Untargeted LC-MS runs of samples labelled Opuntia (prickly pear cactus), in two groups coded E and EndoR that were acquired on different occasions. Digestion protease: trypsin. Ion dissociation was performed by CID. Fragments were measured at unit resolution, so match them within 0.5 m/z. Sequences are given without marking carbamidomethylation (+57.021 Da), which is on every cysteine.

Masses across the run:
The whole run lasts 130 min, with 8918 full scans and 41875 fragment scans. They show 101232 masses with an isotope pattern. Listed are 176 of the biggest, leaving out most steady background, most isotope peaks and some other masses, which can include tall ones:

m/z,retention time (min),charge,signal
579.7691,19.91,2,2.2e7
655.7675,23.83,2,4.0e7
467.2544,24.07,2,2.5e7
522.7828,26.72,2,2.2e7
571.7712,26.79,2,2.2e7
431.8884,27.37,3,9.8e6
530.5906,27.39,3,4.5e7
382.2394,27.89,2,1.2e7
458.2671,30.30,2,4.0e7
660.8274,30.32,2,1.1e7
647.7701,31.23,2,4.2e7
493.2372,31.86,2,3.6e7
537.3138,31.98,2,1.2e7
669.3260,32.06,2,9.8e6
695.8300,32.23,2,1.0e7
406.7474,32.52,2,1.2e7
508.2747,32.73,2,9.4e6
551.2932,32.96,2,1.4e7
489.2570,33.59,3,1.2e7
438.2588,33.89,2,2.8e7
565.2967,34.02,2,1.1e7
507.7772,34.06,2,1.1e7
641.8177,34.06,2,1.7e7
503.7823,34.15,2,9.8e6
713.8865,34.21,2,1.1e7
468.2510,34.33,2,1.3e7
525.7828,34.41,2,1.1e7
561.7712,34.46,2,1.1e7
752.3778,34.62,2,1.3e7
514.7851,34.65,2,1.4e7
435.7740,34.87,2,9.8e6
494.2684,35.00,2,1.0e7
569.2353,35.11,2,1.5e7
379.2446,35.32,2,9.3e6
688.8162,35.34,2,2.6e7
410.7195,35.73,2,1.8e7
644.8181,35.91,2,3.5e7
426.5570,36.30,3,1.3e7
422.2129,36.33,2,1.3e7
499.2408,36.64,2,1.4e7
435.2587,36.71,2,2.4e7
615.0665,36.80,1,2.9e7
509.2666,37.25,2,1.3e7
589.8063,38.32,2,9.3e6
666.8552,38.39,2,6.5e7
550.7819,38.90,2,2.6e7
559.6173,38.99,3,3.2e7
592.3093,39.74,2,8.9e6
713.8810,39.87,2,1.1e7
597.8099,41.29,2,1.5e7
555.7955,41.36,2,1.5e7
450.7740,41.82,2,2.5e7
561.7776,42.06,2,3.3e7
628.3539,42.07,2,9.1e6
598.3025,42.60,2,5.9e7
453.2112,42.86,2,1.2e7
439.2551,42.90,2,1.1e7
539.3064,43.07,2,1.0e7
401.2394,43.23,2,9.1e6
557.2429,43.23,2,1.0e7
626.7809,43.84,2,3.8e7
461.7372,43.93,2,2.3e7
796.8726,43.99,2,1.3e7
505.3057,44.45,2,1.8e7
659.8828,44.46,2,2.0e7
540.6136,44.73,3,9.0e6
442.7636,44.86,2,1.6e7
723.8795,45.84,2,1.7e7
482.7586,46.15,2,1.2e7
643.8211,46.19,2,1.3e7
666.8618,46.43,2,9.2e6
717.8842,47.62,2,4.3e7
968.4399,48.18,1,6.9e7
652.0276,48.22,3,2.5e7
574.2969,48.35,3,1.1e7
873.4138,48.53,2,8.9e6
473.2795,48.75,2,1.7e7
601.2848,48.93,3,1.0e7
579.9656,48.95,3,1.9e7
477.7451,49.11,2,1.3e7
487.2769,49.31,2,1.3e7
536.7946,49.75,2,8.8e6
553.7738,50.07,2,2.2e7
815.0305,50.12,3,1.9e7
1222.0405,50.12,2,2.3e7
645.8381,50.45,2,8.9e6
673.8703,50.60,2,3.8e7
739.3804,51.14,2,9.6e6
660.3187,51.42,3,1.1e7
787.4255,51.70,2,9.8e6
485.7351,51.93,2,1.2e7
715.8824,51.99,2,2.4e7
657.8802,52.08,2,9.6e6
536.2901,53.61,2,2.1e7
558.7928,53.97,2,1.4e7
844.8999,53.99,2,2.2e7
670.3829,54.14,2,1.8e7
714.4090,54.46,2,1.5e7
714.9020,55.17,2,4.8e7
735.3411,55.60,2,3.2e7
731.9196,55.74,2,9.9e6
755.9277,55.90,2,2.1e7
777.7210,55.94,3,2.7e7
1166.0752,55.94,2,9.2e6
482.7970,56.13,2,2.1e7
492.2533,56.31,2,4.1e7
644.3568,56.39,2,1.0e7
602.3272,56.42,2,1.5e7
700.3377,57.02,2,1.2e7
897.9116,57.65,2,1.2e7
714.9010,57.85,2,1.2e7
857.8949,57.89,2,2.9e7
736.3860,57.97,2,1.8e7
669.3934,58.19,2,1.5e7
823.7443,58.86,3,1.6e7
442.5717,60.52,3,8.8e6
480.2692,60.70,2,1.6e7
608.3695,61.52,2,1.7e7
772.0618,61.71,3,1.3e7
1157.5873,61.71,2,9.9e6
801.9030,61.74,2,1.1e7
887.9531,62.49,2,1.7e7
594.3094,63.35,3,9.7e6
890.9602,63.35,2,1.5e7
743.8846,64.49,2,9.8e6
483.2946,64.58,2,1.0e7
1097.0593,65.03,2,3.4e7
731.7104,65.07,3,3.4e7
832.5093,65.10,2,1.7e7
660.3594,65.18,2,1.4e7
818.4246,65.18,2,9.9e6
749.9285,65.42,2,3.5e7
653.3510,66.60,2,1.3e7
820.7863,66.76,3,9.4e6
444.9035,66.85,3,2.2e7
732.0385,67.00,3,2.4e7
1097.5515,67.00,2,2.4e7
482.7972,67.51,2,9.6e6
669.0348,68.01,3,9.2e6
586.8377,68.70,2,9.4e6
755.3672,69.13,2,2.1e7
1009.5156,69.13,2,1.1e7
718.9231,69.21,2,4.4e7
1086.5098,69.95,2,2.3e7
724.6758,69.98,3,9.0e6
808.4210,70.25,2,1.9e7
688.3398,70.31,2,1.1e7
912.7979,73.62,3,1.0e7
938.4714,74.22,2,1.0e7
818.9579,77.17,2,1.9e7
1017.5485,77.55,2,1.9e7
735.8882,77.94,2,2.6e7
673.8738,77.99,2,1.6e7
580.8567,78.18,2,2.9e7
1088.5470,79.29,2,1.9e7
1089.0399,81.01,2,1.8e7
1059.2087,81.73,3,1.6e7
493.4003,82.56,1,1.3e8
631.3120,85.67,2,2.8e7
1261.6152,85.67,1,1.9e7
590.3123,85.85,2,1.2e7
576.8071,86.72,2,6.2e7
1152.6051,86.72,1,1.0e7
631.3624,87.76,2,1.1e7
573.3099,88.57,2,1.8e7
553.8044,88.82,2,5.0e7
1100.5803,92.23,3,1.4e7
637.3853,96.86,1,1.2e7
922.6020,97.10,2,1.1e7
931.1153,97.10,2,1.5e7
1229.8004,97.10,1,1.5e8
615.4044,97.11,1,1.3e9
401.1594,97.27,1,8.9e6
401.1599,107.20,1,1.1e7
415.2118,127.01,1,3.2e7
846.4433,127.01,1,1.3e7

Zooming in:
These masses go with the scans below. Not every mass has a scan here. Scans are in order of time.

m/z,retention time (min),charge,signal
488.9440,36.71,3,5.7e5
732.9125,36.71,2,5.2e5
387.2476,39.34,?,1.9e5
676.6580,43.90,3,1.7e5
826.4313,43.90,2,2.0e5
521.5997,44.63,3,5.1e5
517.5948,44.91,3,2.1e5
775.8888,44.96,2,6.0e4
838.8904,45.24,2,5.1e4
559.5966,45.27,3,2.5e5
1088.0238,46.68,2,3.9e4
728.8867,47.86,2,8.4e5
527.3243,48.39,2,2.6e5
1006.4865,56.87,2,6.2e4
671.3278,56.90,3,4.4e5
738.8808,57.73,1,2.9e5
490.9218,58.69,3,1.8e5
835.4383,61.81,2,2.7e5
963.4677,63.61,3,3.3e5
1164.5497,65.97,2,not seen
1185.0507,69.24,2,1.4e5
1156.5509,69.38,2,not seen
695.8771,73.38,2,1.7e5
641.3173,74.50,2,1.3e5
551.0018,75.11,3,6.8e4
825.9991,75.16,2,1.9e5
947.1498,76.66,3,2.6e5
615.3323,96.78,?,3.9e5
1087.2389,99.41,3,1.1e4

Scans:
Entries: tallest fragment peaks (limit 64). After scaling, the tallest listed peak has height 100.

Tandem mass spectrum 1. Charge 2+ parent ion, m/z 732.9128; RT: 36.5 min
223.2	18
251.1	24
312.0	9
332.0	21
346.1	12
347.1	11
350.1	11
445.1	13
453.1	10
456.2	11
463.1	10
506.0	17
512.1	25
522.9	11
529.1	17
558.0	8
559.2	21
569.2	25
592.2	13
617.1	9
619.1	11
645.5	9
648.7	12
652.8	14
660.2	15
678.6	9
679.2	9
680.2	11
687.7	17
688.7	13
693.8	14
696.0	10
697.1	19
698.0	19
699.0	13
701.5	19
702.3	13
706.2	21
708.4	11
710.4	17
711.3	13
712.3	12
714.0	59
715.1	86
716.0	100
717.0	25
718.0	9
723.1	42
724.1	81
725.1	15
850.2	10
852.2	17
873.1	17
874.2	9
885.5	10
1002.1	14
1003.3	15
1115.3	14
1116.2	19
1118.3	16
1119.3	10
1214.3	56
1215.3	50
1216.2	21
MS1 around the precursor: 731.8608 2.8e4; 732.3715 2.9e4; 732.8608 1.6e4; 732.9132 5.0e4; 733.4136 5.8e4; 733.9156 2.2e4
Ion assignments: y6 at 660.2, y8 at 873.1, y9 at 1002.1, y10 at 1115.3, y10++ at 558.0, y11 at 1214.3, b2 at 251.1, b3 at 350.1, b4 at 463.1, b5 at 592.2, b6 at 706.2, b10 at 1118.3, b3-H2O at 332.0, b4-H2O at 445.1, y8 isotope at 874.2, b10 isotope at 1119.3, y11 isotope at 1215.3
Peptide candidates:
  HIVLENVQNASLK, 99%

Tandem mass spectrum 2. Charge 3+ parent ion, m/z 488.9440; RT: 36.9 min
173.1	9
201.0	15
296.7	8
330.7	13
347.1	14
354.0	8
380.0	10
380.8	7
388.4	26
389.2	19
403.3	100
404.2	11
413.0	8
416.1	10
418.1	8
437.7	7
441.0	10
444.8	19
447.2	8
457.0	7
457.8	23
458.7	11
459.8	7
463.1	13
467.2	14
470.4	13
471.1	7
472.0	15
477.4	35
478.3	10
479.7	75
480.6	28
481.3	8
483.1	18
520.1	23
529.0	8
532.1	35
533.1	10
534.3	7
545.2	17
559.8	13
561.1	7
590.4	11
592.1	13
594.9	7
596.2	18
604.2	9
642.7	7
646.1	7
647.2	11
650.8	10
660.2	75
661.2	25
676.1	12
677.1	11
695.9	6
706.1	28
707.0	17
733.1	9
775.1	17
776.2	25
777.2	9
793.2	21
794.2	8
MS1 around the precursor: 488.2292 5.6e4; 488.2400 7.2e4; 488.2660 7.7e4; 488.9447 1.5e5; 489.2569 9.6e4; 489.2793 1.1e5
Same neutral mass as scan 1, at another charge and at about the same time. The peaks in common include scan 1's b4, b5, b6 and y6.
Ion assignments: y3 at 347.1, y4 at 418.1, y5 at 532.1, y6 at 660.2, y6++ at 330.7, y7++ at 380.0, b4 at 463.1, b5 at 592.1, b5++ at 296.7, b6 at 706.1, b7++ at 403.3, b8++ at 467.2, b10++ at 559.8, prec-H2O+++ at 483.1, y5 isotope at 533.1, y6 isotope at 661.2, b6 isotope at 707.0
Peptide candidates:
  HIVLENVQNASLK, 99%

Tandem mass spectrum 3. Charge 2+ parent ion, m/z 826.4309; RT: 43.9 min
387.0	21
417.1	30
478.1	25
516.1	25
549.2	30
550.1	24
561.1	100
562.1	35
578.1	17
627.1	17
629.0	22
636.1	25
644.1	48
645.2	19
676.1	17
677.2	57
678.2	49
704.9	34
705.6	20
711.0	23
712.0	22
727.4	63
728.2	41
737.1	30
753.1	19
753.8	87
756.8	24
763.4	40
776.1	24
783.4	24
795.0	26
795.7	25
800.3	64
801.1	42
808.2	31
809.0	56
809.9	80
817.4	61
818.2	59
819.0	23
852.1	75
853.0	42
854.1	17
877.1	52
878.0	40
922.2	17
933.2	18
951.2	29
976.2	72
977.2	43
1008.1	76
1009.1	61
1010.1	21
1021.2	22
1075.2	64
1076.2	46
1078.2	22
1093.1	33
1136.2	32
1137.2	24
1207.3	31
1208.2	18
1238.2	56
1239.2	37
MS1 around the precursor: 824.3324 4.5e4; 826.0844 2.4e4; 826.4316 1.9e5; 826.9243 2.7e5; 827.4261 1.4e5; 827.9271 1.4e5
Ion assignments: y4 at 478.1, y5 at 549.2, y6 at 636.1, y7 at 737.1, y8 at 852.1, y9 at 951.2, y10 at 1008.1, y11 at 1136.2, y12 at 1207.3, y14++ at 727.4, b5 at 516.1, b6 at 644.1, b8 at 800.3, y9-H2O at 933.2, b6-NH3 at 627.1, a4 at 417.1, prec-H2O++ at 817.4, b6 isotope at 645.2, y8 isotope at 853.0, y10 isotope at 1009.1, y11 isotope at 1137.2, y12 isotope at 1208.2
Peptide candidates:
  VVVFAQGVDTSATETK, 99%

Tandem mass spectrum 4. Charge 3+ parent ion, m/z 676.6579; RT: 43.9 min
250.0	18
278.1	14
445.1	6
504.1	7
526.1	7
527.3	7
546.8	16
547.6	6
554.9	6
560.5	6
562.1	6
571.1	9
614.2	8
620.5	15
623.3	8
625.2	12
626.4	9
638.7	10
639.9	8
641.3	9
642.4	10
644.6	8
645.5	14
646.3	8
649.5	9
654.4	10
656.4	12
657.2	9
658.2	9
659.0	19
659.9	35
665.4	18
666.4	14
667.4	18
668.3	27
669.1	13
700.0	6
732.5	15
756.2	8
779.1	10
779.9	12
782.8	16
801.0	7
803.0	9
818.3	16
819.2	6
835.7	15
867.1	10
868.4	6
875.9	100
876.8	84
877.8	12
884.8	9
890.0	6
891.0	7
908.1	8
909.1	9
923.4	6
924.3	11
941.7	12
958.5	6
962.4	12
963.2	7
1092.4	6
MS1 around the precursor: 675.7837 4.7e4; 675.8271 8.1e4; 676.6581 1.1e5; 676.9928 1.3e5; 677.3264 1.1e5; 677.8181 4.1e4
Ion assignments: y9++ at 504.1, y10++ at 562.1, y13++ at 732.5, y14++ at 782.8, y15++ at 818.3, y16++ at 875.9, b2 at 278.1, b11++ at 625.2, b16++ at 884.8, b17++ at 941.7, y16-H2O++ at 867.1, b12-H2O++ at 659.9, a2 at 250.0
Peptide candidates:
  NYDATNVKDVESDM[Oxidation]GILK, 99%

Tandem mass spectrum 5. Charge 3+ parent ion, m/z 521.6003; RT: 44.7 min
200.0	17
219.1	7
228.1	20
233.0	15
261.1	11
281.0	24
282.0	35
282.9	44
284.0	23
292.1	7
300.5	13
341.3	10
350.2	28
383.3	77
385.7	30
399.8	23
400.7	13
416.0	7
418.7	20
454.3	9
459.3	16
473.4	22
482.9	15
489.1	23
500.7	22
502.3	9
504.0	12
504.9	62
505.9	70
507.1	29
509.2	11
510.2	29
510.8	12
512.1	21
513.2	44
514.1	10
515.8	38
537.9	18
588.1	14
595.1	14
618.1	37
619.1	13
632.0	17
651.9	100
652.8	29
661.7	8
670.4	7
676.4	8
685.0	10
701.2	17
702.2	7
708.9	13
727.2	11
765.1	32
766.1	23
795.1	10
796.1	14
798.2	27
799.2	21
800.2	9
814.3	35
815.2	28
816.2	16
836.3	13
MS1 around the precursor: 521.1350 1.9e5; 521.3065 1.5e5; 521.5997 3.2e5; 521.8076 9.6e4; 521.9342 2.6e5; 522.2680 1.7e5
Ion assignments: y4 at 489.1, y5 at 618.1, y6 at 765.1, y6++ at 383.3, y7 at 836.3, y7++ at 418.7, b6 at 727.2, b7 at 798.2, b7++ at 399.8, b8++ at 473.4, b9++ at 537.9, b10++ at 595.1, a2 at 233.0, y2 or b2 at 261.1, y11++ or b11++ at 651.9, prec-H2O+++ at 515.8, y5 isotope at 619.1
Peptide candidates:
  FITHEVAFEDINK, 99%

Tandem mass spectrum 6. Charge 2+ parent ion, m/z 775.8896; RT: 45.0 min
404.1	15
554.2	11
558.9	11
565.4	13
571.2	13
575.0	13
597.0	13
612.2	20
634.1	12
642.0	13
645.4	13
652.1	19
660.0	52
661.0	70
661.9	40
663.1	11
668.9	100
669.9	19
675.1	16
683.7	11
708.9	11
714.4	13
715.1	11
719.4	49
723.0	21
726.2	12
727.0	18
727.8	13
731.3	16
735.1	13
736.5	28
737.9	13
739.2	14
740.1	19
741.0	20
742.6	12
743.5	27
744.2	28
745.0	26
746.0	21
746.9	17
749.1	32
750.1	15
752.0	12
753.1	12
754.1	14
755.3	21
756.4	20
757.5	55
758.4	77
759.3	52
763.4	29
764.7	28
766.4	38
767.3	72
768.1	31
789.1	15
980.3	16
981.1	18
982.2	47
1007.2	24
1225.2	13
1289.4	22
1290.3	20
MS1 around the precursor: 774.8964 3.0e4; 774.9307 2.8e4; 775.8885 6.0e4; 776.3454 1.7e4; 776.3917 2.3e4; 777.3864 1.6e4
Ion assignments: y5 at 652.1, y12++ at 668.9, b6 at 571.2
Peptide candidates:
  VDISGVNVDKFDDK, 98%

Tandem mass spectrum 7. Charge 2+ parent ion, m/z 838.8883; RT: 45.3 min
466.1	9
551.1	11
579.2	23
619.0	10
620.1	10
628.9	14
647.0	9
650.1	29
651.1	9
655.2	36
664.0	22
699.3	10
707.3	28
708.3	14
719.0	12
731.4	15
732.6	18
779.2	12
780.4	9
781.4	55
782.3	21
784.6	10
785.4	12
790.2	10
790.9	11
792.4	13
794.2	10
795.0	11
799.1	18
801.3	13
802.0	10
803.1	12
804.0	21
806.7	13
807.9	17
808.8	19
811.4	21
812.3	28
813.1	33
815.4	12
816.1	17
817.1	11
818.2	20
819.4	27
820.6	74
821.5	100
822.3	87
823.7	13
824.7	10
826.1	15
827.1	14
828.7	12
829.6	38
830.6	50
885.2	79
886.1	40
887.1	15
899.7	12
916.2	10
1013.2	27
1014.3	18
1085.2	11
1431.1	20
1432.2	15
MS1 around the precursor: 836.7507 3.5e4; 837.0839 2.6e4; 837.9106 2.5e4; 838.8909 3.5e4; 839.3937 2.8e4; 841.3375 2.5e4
Ion assignments: y7 at 885.2, y8 at 1013.2, y12++ at 781.4, b4 at 551.1, b5 at 664.0, b5-NH3 at 647.0, prec-H2O++ at 829.6, prec-NH3++ at 830.6, y7 isotope at 886.1, y8 isotope at 1014.3
Peptide candidates:
  DFCQLKPYYTDAR, 98%

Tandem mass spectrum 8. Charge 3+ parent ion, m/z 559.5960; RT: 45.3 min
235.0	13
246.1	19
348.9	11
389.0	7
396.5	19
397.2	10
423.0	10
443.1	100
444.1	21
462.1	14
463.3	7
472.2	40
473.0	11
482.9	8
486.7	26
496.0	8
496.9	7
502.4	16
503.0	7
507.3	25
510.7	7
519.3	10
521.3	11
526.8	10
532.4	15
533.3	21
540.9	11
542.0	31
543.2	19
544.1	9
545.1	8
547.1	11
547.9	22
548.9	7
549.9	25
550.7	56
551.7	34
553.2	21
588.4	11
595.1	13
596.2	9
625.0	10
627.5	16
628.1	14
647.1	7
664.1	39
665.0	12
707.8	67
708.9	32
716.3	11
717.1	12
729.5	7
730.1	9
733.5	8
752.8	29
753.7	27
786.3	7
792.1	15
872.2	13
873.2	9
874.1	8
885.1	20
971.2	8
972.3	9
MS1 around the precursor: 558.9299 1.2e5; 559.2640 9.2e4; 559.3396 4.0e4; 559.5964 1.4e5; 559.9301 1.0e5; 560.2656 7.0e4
Ion assignments: y2 at 246.1, y4 at 462.1, y5 at 625.0, y7 at 885.1, y7++ at 443.1, y8++ at 507.3, y10++ at 628.1, y11++ at 707.8, y11+++ at 472.2, y12+++ at 521.3, b3 at 423.0, b5 at 664.1, b6 at 792.1, b6++ at 396.5, b8++ at 526.8, b11++ at 716.3, b5-NH3 at 647.1, a2 at 235.0, b5 isotope at 665.0
Peptide candidates:
  DFCQLKPYYTDAR, 99%

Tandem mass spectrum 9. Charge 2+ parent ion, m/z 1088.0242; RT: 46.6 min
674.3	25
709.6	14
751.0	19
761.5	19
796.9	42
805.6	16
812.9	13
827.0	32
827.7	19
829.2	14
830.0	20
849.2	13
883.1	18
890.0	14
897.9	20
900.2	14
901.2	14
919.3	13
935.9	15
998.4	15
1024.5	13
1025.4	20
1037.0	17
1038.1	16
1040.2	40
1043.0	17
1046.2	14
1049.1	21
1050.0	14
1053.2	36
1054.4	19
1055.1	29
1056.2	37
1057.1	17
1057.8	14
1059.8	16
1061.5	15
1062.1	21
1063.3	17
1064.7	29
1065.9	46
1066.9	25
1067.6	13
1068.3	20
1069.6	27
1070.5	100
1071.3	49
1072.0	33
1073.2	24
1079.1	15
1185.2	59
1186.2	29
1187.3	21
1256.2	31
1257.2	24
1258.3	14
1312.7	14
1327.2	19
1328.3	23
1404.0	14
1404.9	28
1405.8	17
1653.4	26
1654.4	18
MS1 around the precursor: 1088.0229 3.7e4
Ion assignments: y6 at 674.3, y8 at 900.2, y11 at 1185.2, y12 at 1256.2, y13 at 1327.2, y16++ at 827.0, b10 at 919.3, y8-NH3 at 883.1, b9-H2O at 830.0, b10-H2O at 901.2, y11 isotope at 1186.2
Peptide candidates:
  SSSSSSPDLAATPSPETLTSPR, 50%

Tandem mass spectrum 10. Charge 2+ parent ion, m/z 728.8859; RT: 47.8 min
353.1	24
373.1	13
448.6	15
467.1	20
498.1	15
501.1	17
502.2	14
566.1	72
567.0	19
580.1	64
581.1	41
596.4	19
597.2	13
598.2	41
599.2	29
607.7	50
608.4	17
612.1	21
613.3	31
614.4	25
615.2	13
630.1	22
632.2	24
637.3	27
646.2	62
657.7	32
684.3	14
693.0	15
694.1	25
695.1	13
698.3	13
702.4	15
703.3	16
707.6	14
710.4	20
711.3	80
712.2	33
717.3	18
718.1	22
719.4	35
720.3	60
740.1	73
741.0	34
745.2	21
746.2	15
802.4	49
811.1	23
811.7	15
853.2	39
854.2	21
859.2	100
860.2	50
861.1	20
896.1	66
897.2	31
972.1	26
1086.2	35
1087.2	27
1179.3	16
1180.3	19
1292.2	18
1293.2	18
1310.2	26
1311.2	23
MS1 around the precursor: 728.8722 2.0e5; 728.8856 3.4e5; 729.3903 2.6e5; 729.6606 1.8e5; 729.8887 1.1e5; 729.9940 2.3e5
Ion assignments: y3 at 373.1, y4 at 501.1, y5 at 630.1, y6 at 745.2, y7 at 859.2, y8 at 972.1, y9 at 1086.2, y10++ at 607.7, b5 at 598.2, y5-H2O at 612.1, b3-H2O at 353.1, b4-H2O at 467.1, b5-H2O at 580.1, b6-H2O at 694.1, b10-H2O at 1179.3, b10-NH3 at 1180.3, prec-H2O++ at 719.4, b6-H2O isotope at 695.1, y7 isotope at 860.2, y9 isotope at 1087.2
Peptide candidates:
  ELQNLNDEQLLK, 99%

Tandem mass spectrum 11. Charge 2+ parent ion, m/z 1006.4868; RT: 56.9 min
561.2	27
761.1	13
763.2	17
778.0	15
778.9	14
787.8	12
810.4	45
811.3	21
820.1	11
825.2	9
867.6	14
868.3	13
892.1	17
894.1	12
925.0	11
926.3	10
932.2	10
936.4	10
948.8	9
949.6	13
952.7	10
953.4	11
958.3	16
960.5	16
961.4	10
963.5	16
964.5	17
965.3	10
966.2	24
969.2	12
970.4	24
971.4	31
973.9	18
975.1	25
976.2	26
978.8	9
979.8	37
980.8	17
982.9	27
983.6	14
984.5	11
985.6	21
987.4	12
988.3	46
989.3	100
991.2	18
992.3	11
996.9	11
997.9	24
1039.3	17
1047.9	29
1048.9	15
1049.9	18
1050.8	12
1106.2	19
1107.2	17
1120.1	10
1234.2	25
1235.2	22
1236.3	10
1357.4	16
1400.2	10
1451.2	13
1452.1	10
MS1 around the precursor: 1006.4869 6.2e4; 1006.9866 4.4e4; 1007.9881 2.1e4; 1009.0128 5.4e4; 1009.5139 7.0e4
Ion assignments: y5 at 561.2, y7 at 763.2, y8 at 892.1, y9 at 991.2, y10 at 1106.2, y11 at 1234.2, y15++ at 810.4, b7 at 778.0, b10 at 1120.1, b13 at 1451.2, b7-NH3 at 761.1, y9 isotope at 992.3, y11 isotope at 1235.2, b13 isotope at 1452.1
Peptide candidates:
  NYDATNVKDVESDMGILK, 99%

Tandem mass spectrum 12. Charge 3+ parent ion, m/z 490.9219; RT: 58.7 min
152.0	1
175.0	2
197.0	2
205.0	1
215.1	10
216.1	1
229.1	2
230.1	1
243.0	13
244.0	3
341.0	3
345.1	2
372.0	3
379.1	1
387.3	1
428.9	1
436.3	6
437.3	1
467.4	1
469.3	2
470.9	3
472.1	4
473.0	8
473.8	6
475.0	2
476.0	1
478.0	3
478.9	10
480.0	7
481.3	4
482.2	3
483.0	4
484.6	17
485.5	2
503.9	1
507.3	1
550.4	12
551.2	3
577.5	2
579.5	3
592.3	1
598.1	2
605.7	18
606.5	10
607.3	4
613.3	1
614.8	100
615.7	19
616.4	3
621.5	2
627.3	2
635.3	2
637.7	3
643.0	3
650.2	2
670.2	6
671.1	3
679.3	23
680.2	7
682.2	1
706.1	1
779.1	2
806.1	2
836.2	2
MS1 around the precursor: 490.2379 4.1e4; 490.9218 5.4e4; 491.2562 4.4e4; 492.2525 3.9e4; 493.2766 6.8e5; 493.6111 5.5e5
Ion assignments: nothing assigned
Peptide candidates: unidentified

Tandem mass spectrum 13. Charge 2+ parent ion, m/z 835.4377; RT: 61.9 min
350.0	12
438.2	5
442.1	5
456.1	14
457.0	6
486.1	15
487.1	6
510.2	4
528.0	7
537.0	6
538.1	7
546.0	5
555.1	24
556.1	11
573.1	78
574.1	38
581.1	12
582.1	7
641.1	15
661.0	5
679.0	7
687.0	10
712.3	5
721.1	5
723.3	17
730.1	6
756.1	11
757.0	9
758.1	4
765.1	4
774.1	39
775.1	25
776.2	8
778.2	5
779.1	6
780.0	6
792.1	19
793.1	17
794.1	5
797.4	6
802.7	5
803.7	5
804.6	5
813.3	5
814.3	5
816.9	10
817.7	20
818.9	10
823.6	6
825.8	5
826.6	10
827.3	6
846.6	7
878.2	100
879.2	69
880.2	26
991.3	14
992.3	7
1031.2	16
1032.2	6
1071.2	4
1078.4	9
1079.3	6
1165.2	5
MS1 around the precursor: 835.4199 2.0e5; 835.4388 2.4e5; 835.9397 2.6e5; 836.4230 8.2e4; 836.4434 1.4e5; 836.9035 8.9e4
Ion assignments: y5 at 581.1, y8 at 878.2, y9 at 991.3, y10 at 1078.4, y13++ at 712.3, b6 at 679.0, b7 at 792.1, b6-H2O at 661.0, b7-H2O at 774.1, prec-H2O++ at 826.6, b7-H2O isotope at 775.1, y8 isotope at 879.2, y9 isotope at 992.3, y10 isotope at 1079.3
Peptide candidates:
  FVEESSIPTVTVFSK, 90%

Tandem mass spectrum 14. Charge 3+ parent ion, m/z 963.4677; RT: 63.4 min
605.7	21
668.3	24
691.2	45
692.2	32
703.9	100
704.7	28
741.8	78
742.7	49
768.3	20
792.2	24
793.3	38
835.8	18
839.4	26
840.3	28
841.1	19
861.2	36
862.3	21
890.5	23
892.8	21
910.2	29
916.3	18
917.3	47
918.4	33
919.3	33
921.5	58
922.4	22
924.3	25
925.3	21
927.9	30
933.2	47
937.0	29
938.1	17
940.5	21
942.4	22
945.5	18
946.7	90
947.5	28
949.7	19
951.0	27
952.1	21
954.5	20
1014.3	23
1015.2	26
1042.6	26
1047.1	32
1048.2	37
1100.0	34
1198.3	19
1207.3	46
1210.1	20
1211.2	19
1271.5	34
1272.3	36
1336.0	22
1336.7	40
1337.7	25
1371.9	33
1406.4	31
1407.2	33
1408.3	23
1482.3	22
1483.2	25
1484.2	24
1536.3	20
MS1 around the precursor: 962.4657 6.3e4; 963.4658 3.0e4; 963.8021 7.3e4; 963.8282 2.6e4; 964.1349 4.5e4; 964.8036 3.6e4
Ion assignments: y8 at 861.2, y10 at 1047.1, y11 at 1210.1, y11++ at 605.7, y13 at 1406.4, y13++ at 703.9, y14++ at 768.3, y20++ at 1100.0, b6 at 691.2, b13++ at 741.8, b16++ at 921.5, b17++ at 949.7, b18++ at 1014.3, b22++ at 1207.3, b23++ at 1271.5, b24++ at 1336.0, b25++ at 1371.9, y8 isotope at 862.3, y11 isotope at 1211.2
Peptide candidates:
  HEDLPVPTYSTLEPVYGEGSQLEEAK, 99%

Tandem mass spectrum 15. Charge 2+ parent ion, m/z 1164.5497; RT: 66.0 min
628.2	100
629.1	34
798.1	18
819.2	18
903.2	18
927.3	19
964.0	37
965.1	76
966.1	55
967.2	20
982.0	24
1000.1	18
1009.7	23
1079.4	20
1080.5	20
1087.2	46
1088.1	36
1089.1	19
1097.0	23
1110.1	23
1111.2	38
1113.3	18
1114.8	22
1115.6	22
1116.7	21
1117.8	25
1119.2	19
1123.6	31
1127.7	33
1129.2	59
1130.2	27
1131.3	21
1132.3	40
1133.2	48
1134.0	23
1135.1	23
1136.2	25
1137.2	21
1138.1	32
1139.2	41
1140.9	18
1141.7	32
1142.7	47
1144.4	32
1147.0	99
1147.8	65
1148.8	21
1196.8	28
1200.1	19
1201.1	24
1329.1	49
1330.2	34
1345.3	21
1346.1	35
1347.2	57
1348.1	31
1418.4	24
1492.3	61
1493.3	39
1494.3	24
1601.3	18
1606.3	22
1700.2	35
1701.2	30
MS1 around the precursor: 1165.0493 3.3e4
Ion assignments: y6 at 628.2, y8 at 798.1, y9 at 927.3, y10 at 1087.2, y13 at 1492.3, b13 at 1601.3, b7-NH3 at 819.2, b9-H2O at 1110.1, b9-NH3 at 1111.2, y6 isotope at 629.1, y10 isotope at 1088.1, y13 isotope at 1493.3
Peptide candidates:
  YM[Oxidation]VANQLYELCEAVGPEPTK, 90%

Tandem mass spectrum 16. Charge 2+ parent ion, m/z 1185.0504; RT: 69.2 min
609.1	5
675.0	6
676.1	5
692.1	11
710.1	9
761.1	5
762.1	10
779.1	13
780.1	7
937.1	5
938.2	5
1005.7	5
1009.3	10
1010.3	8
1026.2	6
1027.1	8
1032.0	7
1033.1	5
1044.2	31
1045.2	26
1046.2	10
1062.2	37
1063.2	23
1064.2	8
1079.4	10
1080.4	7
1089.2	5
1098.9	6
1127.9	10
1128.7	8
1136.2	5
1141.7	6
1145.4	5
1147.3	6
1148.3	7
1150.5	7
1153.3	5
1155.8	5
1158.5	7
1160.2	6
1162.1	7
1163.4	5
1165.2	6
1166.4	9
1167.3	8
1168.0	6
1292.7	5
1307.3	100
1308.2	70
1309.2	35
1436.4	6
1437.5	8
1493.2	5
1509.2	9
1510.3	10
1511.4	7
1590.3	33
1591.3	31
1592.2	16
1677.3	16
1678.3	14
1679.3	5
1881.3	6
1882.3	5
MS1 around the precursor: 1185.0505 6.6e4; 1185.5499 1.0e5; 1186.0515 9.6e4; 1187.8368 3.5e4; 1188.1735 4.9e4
Ion assignments: y5 at 609.1, y6 at 710.1, y12 at 1307.3, y15 at 1590.3, y19++ at 1005.7, y20++ at 1079.4, y21++ at 1127.9, b6 at 692.1, b7 at 779.1, b10 at 1062.2, b6-NH3 at 675.0, b7-H2O at 761.1, b7-NH3 at 762.1, b10-H2O at 1044.2, b7 isotope at 780.1, b10 isotope at 1063.2, y12 isotope at 1308.2, y15 isotope at 1591.3
Peptide candidates:
  NPFEGFSPSVPSGENLTFADEK, 99%

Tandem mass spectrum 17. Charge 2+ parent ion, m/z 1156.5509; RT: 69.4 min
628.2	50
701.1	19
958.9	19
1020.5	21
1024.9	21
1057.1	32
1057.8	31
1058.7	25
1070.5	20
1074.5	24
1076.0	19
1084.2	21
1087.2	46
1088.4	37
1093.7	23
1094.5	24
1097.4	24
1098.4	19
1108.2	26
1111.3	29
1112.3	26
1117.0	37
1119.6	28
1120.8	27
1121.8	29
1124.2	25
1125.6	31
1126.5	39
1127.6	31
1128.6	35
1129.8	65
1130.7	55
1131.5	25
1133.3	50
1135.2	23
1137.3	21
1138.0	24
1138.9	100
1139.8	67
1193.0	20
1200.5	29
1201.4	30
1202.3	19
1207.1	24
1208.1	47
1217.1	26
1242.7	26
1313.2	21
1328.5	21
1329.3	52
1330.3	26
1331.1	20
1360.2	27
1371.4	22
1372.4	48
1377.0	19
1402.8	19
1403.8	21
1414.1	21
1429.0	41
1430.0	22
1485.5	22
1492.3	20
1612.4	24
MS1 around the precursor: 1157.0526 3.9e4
Against scan 15, this peptide measures about 16.00 Da lighter. Recurring here: that scan's y6, y10 and y13.
Ion assignments: y6 at 628.2, y10 at 1087.2, y11 at 1200.5, y12 at 1329.3, y13 at 1492.3, y10 isotope at 1088.4, y12 isotope at 1330.3
Peptide candidates:
  YMVANQLYELCEAVGPEPTK, 90%

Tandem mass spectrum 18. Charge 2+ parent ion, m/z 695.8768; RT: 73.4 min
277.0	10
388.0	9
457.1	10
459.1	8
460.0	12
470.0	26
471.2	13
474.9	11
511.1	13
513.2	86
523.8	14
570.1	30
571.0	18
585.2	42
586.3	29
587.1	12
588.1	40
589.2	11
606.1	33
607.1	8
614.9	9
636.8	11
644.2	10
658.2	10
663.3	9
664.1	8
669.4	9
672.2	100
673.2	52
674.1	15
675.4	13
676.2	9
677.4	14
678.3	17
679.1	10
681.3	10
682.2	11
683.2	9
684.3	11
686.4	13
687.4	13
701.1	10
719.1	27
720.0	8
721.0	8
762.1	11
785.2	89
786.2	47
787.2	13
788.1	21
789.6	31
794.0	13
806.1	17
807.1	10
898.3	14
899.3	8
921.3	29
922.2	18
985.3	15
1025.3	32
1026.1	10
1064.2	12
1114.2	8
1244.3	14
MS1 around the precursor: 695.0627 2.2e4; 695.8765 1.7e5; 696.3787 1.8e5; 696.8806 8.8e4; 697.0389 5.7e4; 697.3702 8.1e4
Ion assignments: y4 at 470.0, y5 at 585.2, y6 at 672.2, y7 at 785.2, y8 at 898.3, y9 at 985.3, b2 at 277.0, b5 at 606.1, b6 at 719.1, b7 at 806.1, b8 at 921.3, b3-H2O at 388.0, b5-H2O at 588.1, b6-H2O at 701.1, b7-H2O at 788.1, b5-H2O isotope at 589.2, b5 isotope at 607.1, y6 isotope at 673.2, b6 isotope at 720.0, y7 isotope at 786.2, b7 isotope at 807.1, y8 isotope at 899.3, b8 isotope at 922.2
Peptide candidates:
  EFESLLSDPLLK, 99%

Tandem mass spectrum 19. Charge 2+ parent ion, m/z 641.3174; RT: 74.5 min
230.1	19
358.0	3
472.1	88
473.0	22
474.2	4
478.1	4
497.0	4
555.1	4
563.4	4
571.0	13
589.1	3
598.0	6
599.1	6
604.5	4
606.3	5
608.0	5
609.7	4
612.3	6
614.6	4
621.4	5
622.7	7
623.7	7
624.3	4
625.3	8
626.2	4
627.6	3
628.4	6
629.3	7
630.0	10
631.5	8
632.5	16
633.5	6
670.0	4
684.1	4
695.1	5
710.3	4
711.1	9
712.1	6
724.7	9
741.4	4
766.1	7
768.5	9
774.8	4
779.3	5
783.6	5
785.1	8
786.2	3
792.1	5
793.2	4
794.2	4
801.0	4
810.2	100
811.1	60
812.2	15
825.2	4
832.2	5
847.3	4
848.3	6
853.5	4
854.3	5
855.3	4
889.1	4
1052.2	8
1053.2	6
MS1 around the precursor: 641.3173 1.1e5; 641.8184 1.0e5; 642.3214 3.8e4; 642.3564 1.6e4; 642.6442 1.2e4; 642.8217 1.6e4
Ion assignments: y2 at 230.1, y3 at 358.0, y4 at 472.1, y5 at 571.0, y6 at 684.1, y7 at 785.1, b3 at 497.0, b4 at 598.0, b5 at 711.1, b6 at 810.2, b8 at 1052.2, b6-H2O at 792.1, y4 isotope at 473.0, y7 isotope at 786.2, b6 isotope at 811.1, b8 isotope at 1053.2
Peptide candidates:
  YFWTLVNQPN, 95%

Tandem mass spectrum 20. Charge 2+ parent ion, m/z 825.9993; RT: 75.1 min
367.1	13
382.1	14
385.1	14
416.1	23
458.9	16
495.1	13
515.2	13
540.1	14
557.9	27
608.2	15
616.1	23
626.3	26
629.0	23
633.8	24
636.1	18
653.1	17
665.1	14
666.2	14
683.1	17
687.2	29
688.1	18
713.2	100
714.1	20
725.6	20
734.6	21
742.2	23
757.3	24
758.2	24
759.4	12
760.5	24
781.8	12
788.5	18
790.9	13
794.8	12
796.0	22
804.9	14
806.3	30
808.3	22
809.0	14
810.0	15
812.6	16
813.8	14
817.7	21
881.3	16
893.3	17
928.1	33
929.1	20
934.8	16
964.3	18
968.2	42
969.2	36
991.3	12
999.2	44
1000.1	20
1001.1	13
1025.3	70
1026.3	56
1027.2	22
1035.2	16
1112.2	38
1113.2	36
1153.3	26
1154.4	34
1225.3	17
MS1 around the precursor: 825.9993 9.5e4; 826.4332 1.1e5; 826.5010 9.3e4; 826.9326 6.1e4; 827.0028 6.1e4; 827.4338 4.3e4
Ion assignments: y3 at 416.1, y4 at 515.2, y5 at 616.1, y6 at 687.2, y7 at 758.2, y9 at 968.2, y10 at 1025.3, y11 at 1153.3, y12++ at 633.8, b4 at 385.1, b6 at 626.3, b7 at 683.1, b9 at 893.3, b10 at 964.3, b4-H2O at 367.1, b6-H2O at 608.2, b7-H2O at 665.1, y7 isotope at 759.4, y10 isotope at 1026.3
Peptide candidates:
  SLLALQGPLAATVLQR, 99%

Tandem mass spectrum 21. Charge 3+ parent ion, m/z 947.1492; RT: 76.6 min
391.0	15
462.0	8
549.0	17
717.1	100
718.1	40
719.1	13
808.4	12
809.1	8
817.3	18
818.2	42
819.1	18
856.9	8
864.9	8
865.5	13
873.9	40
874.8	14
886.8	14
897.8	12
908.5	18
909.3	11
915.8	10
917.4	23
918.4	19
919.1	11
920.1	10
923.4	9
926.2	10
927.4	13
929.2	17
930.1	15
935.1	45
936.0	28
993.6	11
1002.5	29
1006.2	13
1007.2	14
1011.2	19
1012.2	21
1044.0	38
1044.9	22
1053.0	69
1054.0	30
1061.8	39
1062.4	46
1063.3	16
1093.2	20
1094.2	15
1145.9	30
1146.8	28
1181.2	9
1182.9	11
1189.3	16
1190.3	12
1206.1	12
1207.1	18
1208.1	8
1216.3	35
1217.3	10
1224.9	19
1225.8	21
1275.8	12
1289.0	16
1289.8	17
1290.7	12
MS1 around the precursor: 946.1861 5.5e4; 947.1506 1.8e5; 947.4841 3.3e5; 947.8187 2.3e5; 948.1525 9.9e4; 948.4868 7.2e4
Ion assignments: y3 at 391.0, y4 at 462.0, y5 at 549.0, y7 at 717.1, y8 at 818.2, y10 at 1006.2, y11 at 1093.2, b8 at 935.1, b14++ at 817.3, b15++ at 873.9, b18++ at 1011.2, b19++ at 1062.4, b21++ at 1145.9, b23++ at 1224.9, b24++ at 1289.0, b14-H2O++ at 808.4, b18-H2O++ at 1002.5, b19-H2O++ at 1053.0, b16++ or b8-H2O at 917.4, y22++ or b22-NH3++ at 1181.2, b22++ or y12-NH3 at 1189.3, y7 isotope at 718.1, y8 isotope at 819.1, b8 isotope at 936.0, y11 isotope at 1094.2
Peptide candidates:
  IDHLQSQINELQTLLSSTTPASAKDE, 90%

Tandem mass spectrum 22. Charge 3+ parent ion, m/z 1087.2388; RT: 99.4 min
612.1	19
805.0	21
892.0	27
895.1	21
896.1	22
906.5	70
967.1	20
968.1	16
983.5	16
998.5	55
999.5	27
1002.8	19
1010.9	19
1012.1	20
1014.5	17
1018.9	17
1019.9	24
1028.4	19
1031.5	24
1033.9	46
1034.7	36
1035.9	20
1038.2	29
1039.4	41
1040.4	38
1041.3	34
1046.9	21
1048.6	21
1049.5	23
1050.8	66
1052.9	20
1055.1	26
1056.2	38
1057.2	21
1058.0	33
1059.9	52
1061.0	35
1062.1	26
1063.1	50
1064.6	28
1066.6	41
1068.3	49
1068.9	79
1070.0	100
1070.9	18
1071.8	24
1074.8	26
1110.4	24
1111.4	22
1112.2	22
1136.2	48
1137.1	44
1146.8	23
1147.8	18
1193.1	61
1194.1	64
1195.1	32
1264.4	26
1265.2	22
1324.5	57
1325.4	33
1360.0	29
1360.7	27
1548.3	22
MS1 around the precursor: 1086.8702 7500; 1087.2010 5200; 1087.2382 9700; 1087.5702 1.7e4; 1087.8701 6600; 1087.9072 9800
Ion assignments: y8 at 805.0, y9 at 892.0, y10 at 1039.4, y11 at 1136.2, y12 at 1193.1, y13 at 1264.4, y23++ at 1110.4, y27++ at 1324.5, y28++ at 1360.0, b7 at 612.1, b19++ at 906.5, b21++ at 998.5, b22++ at 1033.9, b23++ at 1063.1, y11 isotope at 1137.1, y13 isotope at 1265.2
Peptide candidates:
  GSIGIIAPM[Oxidation]AIGFIVGANILAAGPFSGGSM[Oxidation]NPAR, 90%

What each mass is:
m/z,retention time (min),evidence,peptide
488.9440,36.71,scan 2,HIVLENVQNASLK
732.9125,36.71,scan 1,HIVLENVQNASLK
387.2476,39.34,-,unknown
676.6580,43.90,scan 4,NYDATNVKDVESDM[Oxidation]GILK
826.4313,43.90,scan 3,VVVFAQGVDTSATETK
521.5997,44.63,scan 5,FITHEVAFEDINK
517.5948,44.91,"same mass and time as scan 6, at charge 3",VDISGVNVDKFDDK
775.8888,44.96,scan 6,VDISGVNVDKFDDK
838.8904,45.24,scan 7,DFCQLKPYYTDAR
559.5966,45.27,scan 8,DFCQLKPYYTDAR
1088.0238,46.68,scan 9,SSSSSSPDLAATPSPETLTSPR (only a guess)
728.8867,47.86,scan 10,ELQNLNDEQLLK
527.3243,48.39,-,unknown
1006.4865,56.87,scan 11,NYDATNVKDVESDMGILK
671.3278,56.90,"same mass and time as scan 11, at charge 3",NYDATNVKDVESDMGILK
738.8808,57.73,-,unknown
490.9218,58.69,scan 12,unknown
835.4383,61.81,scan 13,FVEESSIPTVTVFSK
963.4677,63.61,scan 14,HEDLPVPTYSTLEPVYGEGSQLEEAK
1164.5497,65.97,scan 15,YM[Oxidation]VANQLYELCEAVGPEPTK
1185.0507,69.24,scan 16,NPFEGFSPSVPSGENLTFADEK
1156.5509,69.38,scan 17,YMVANQLYELCEAVGPEPTK
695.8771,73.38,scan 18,EFESLLSDPLLK
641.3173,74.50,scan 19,YFWTLVNQPN
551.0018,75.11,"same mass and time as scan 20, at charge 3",SLLALQGPLAATVLQR
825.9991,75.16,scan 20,SLLALQGPLAATVLQR
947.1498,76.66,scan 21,IDHLQSQINELQTLLSSTTPASAKDE
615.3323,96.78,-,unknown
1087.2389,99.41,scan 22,GSIGIIAPM[Oxidation]AIGFIVGANILAAGPFSGGSM[Oxidation]NPAR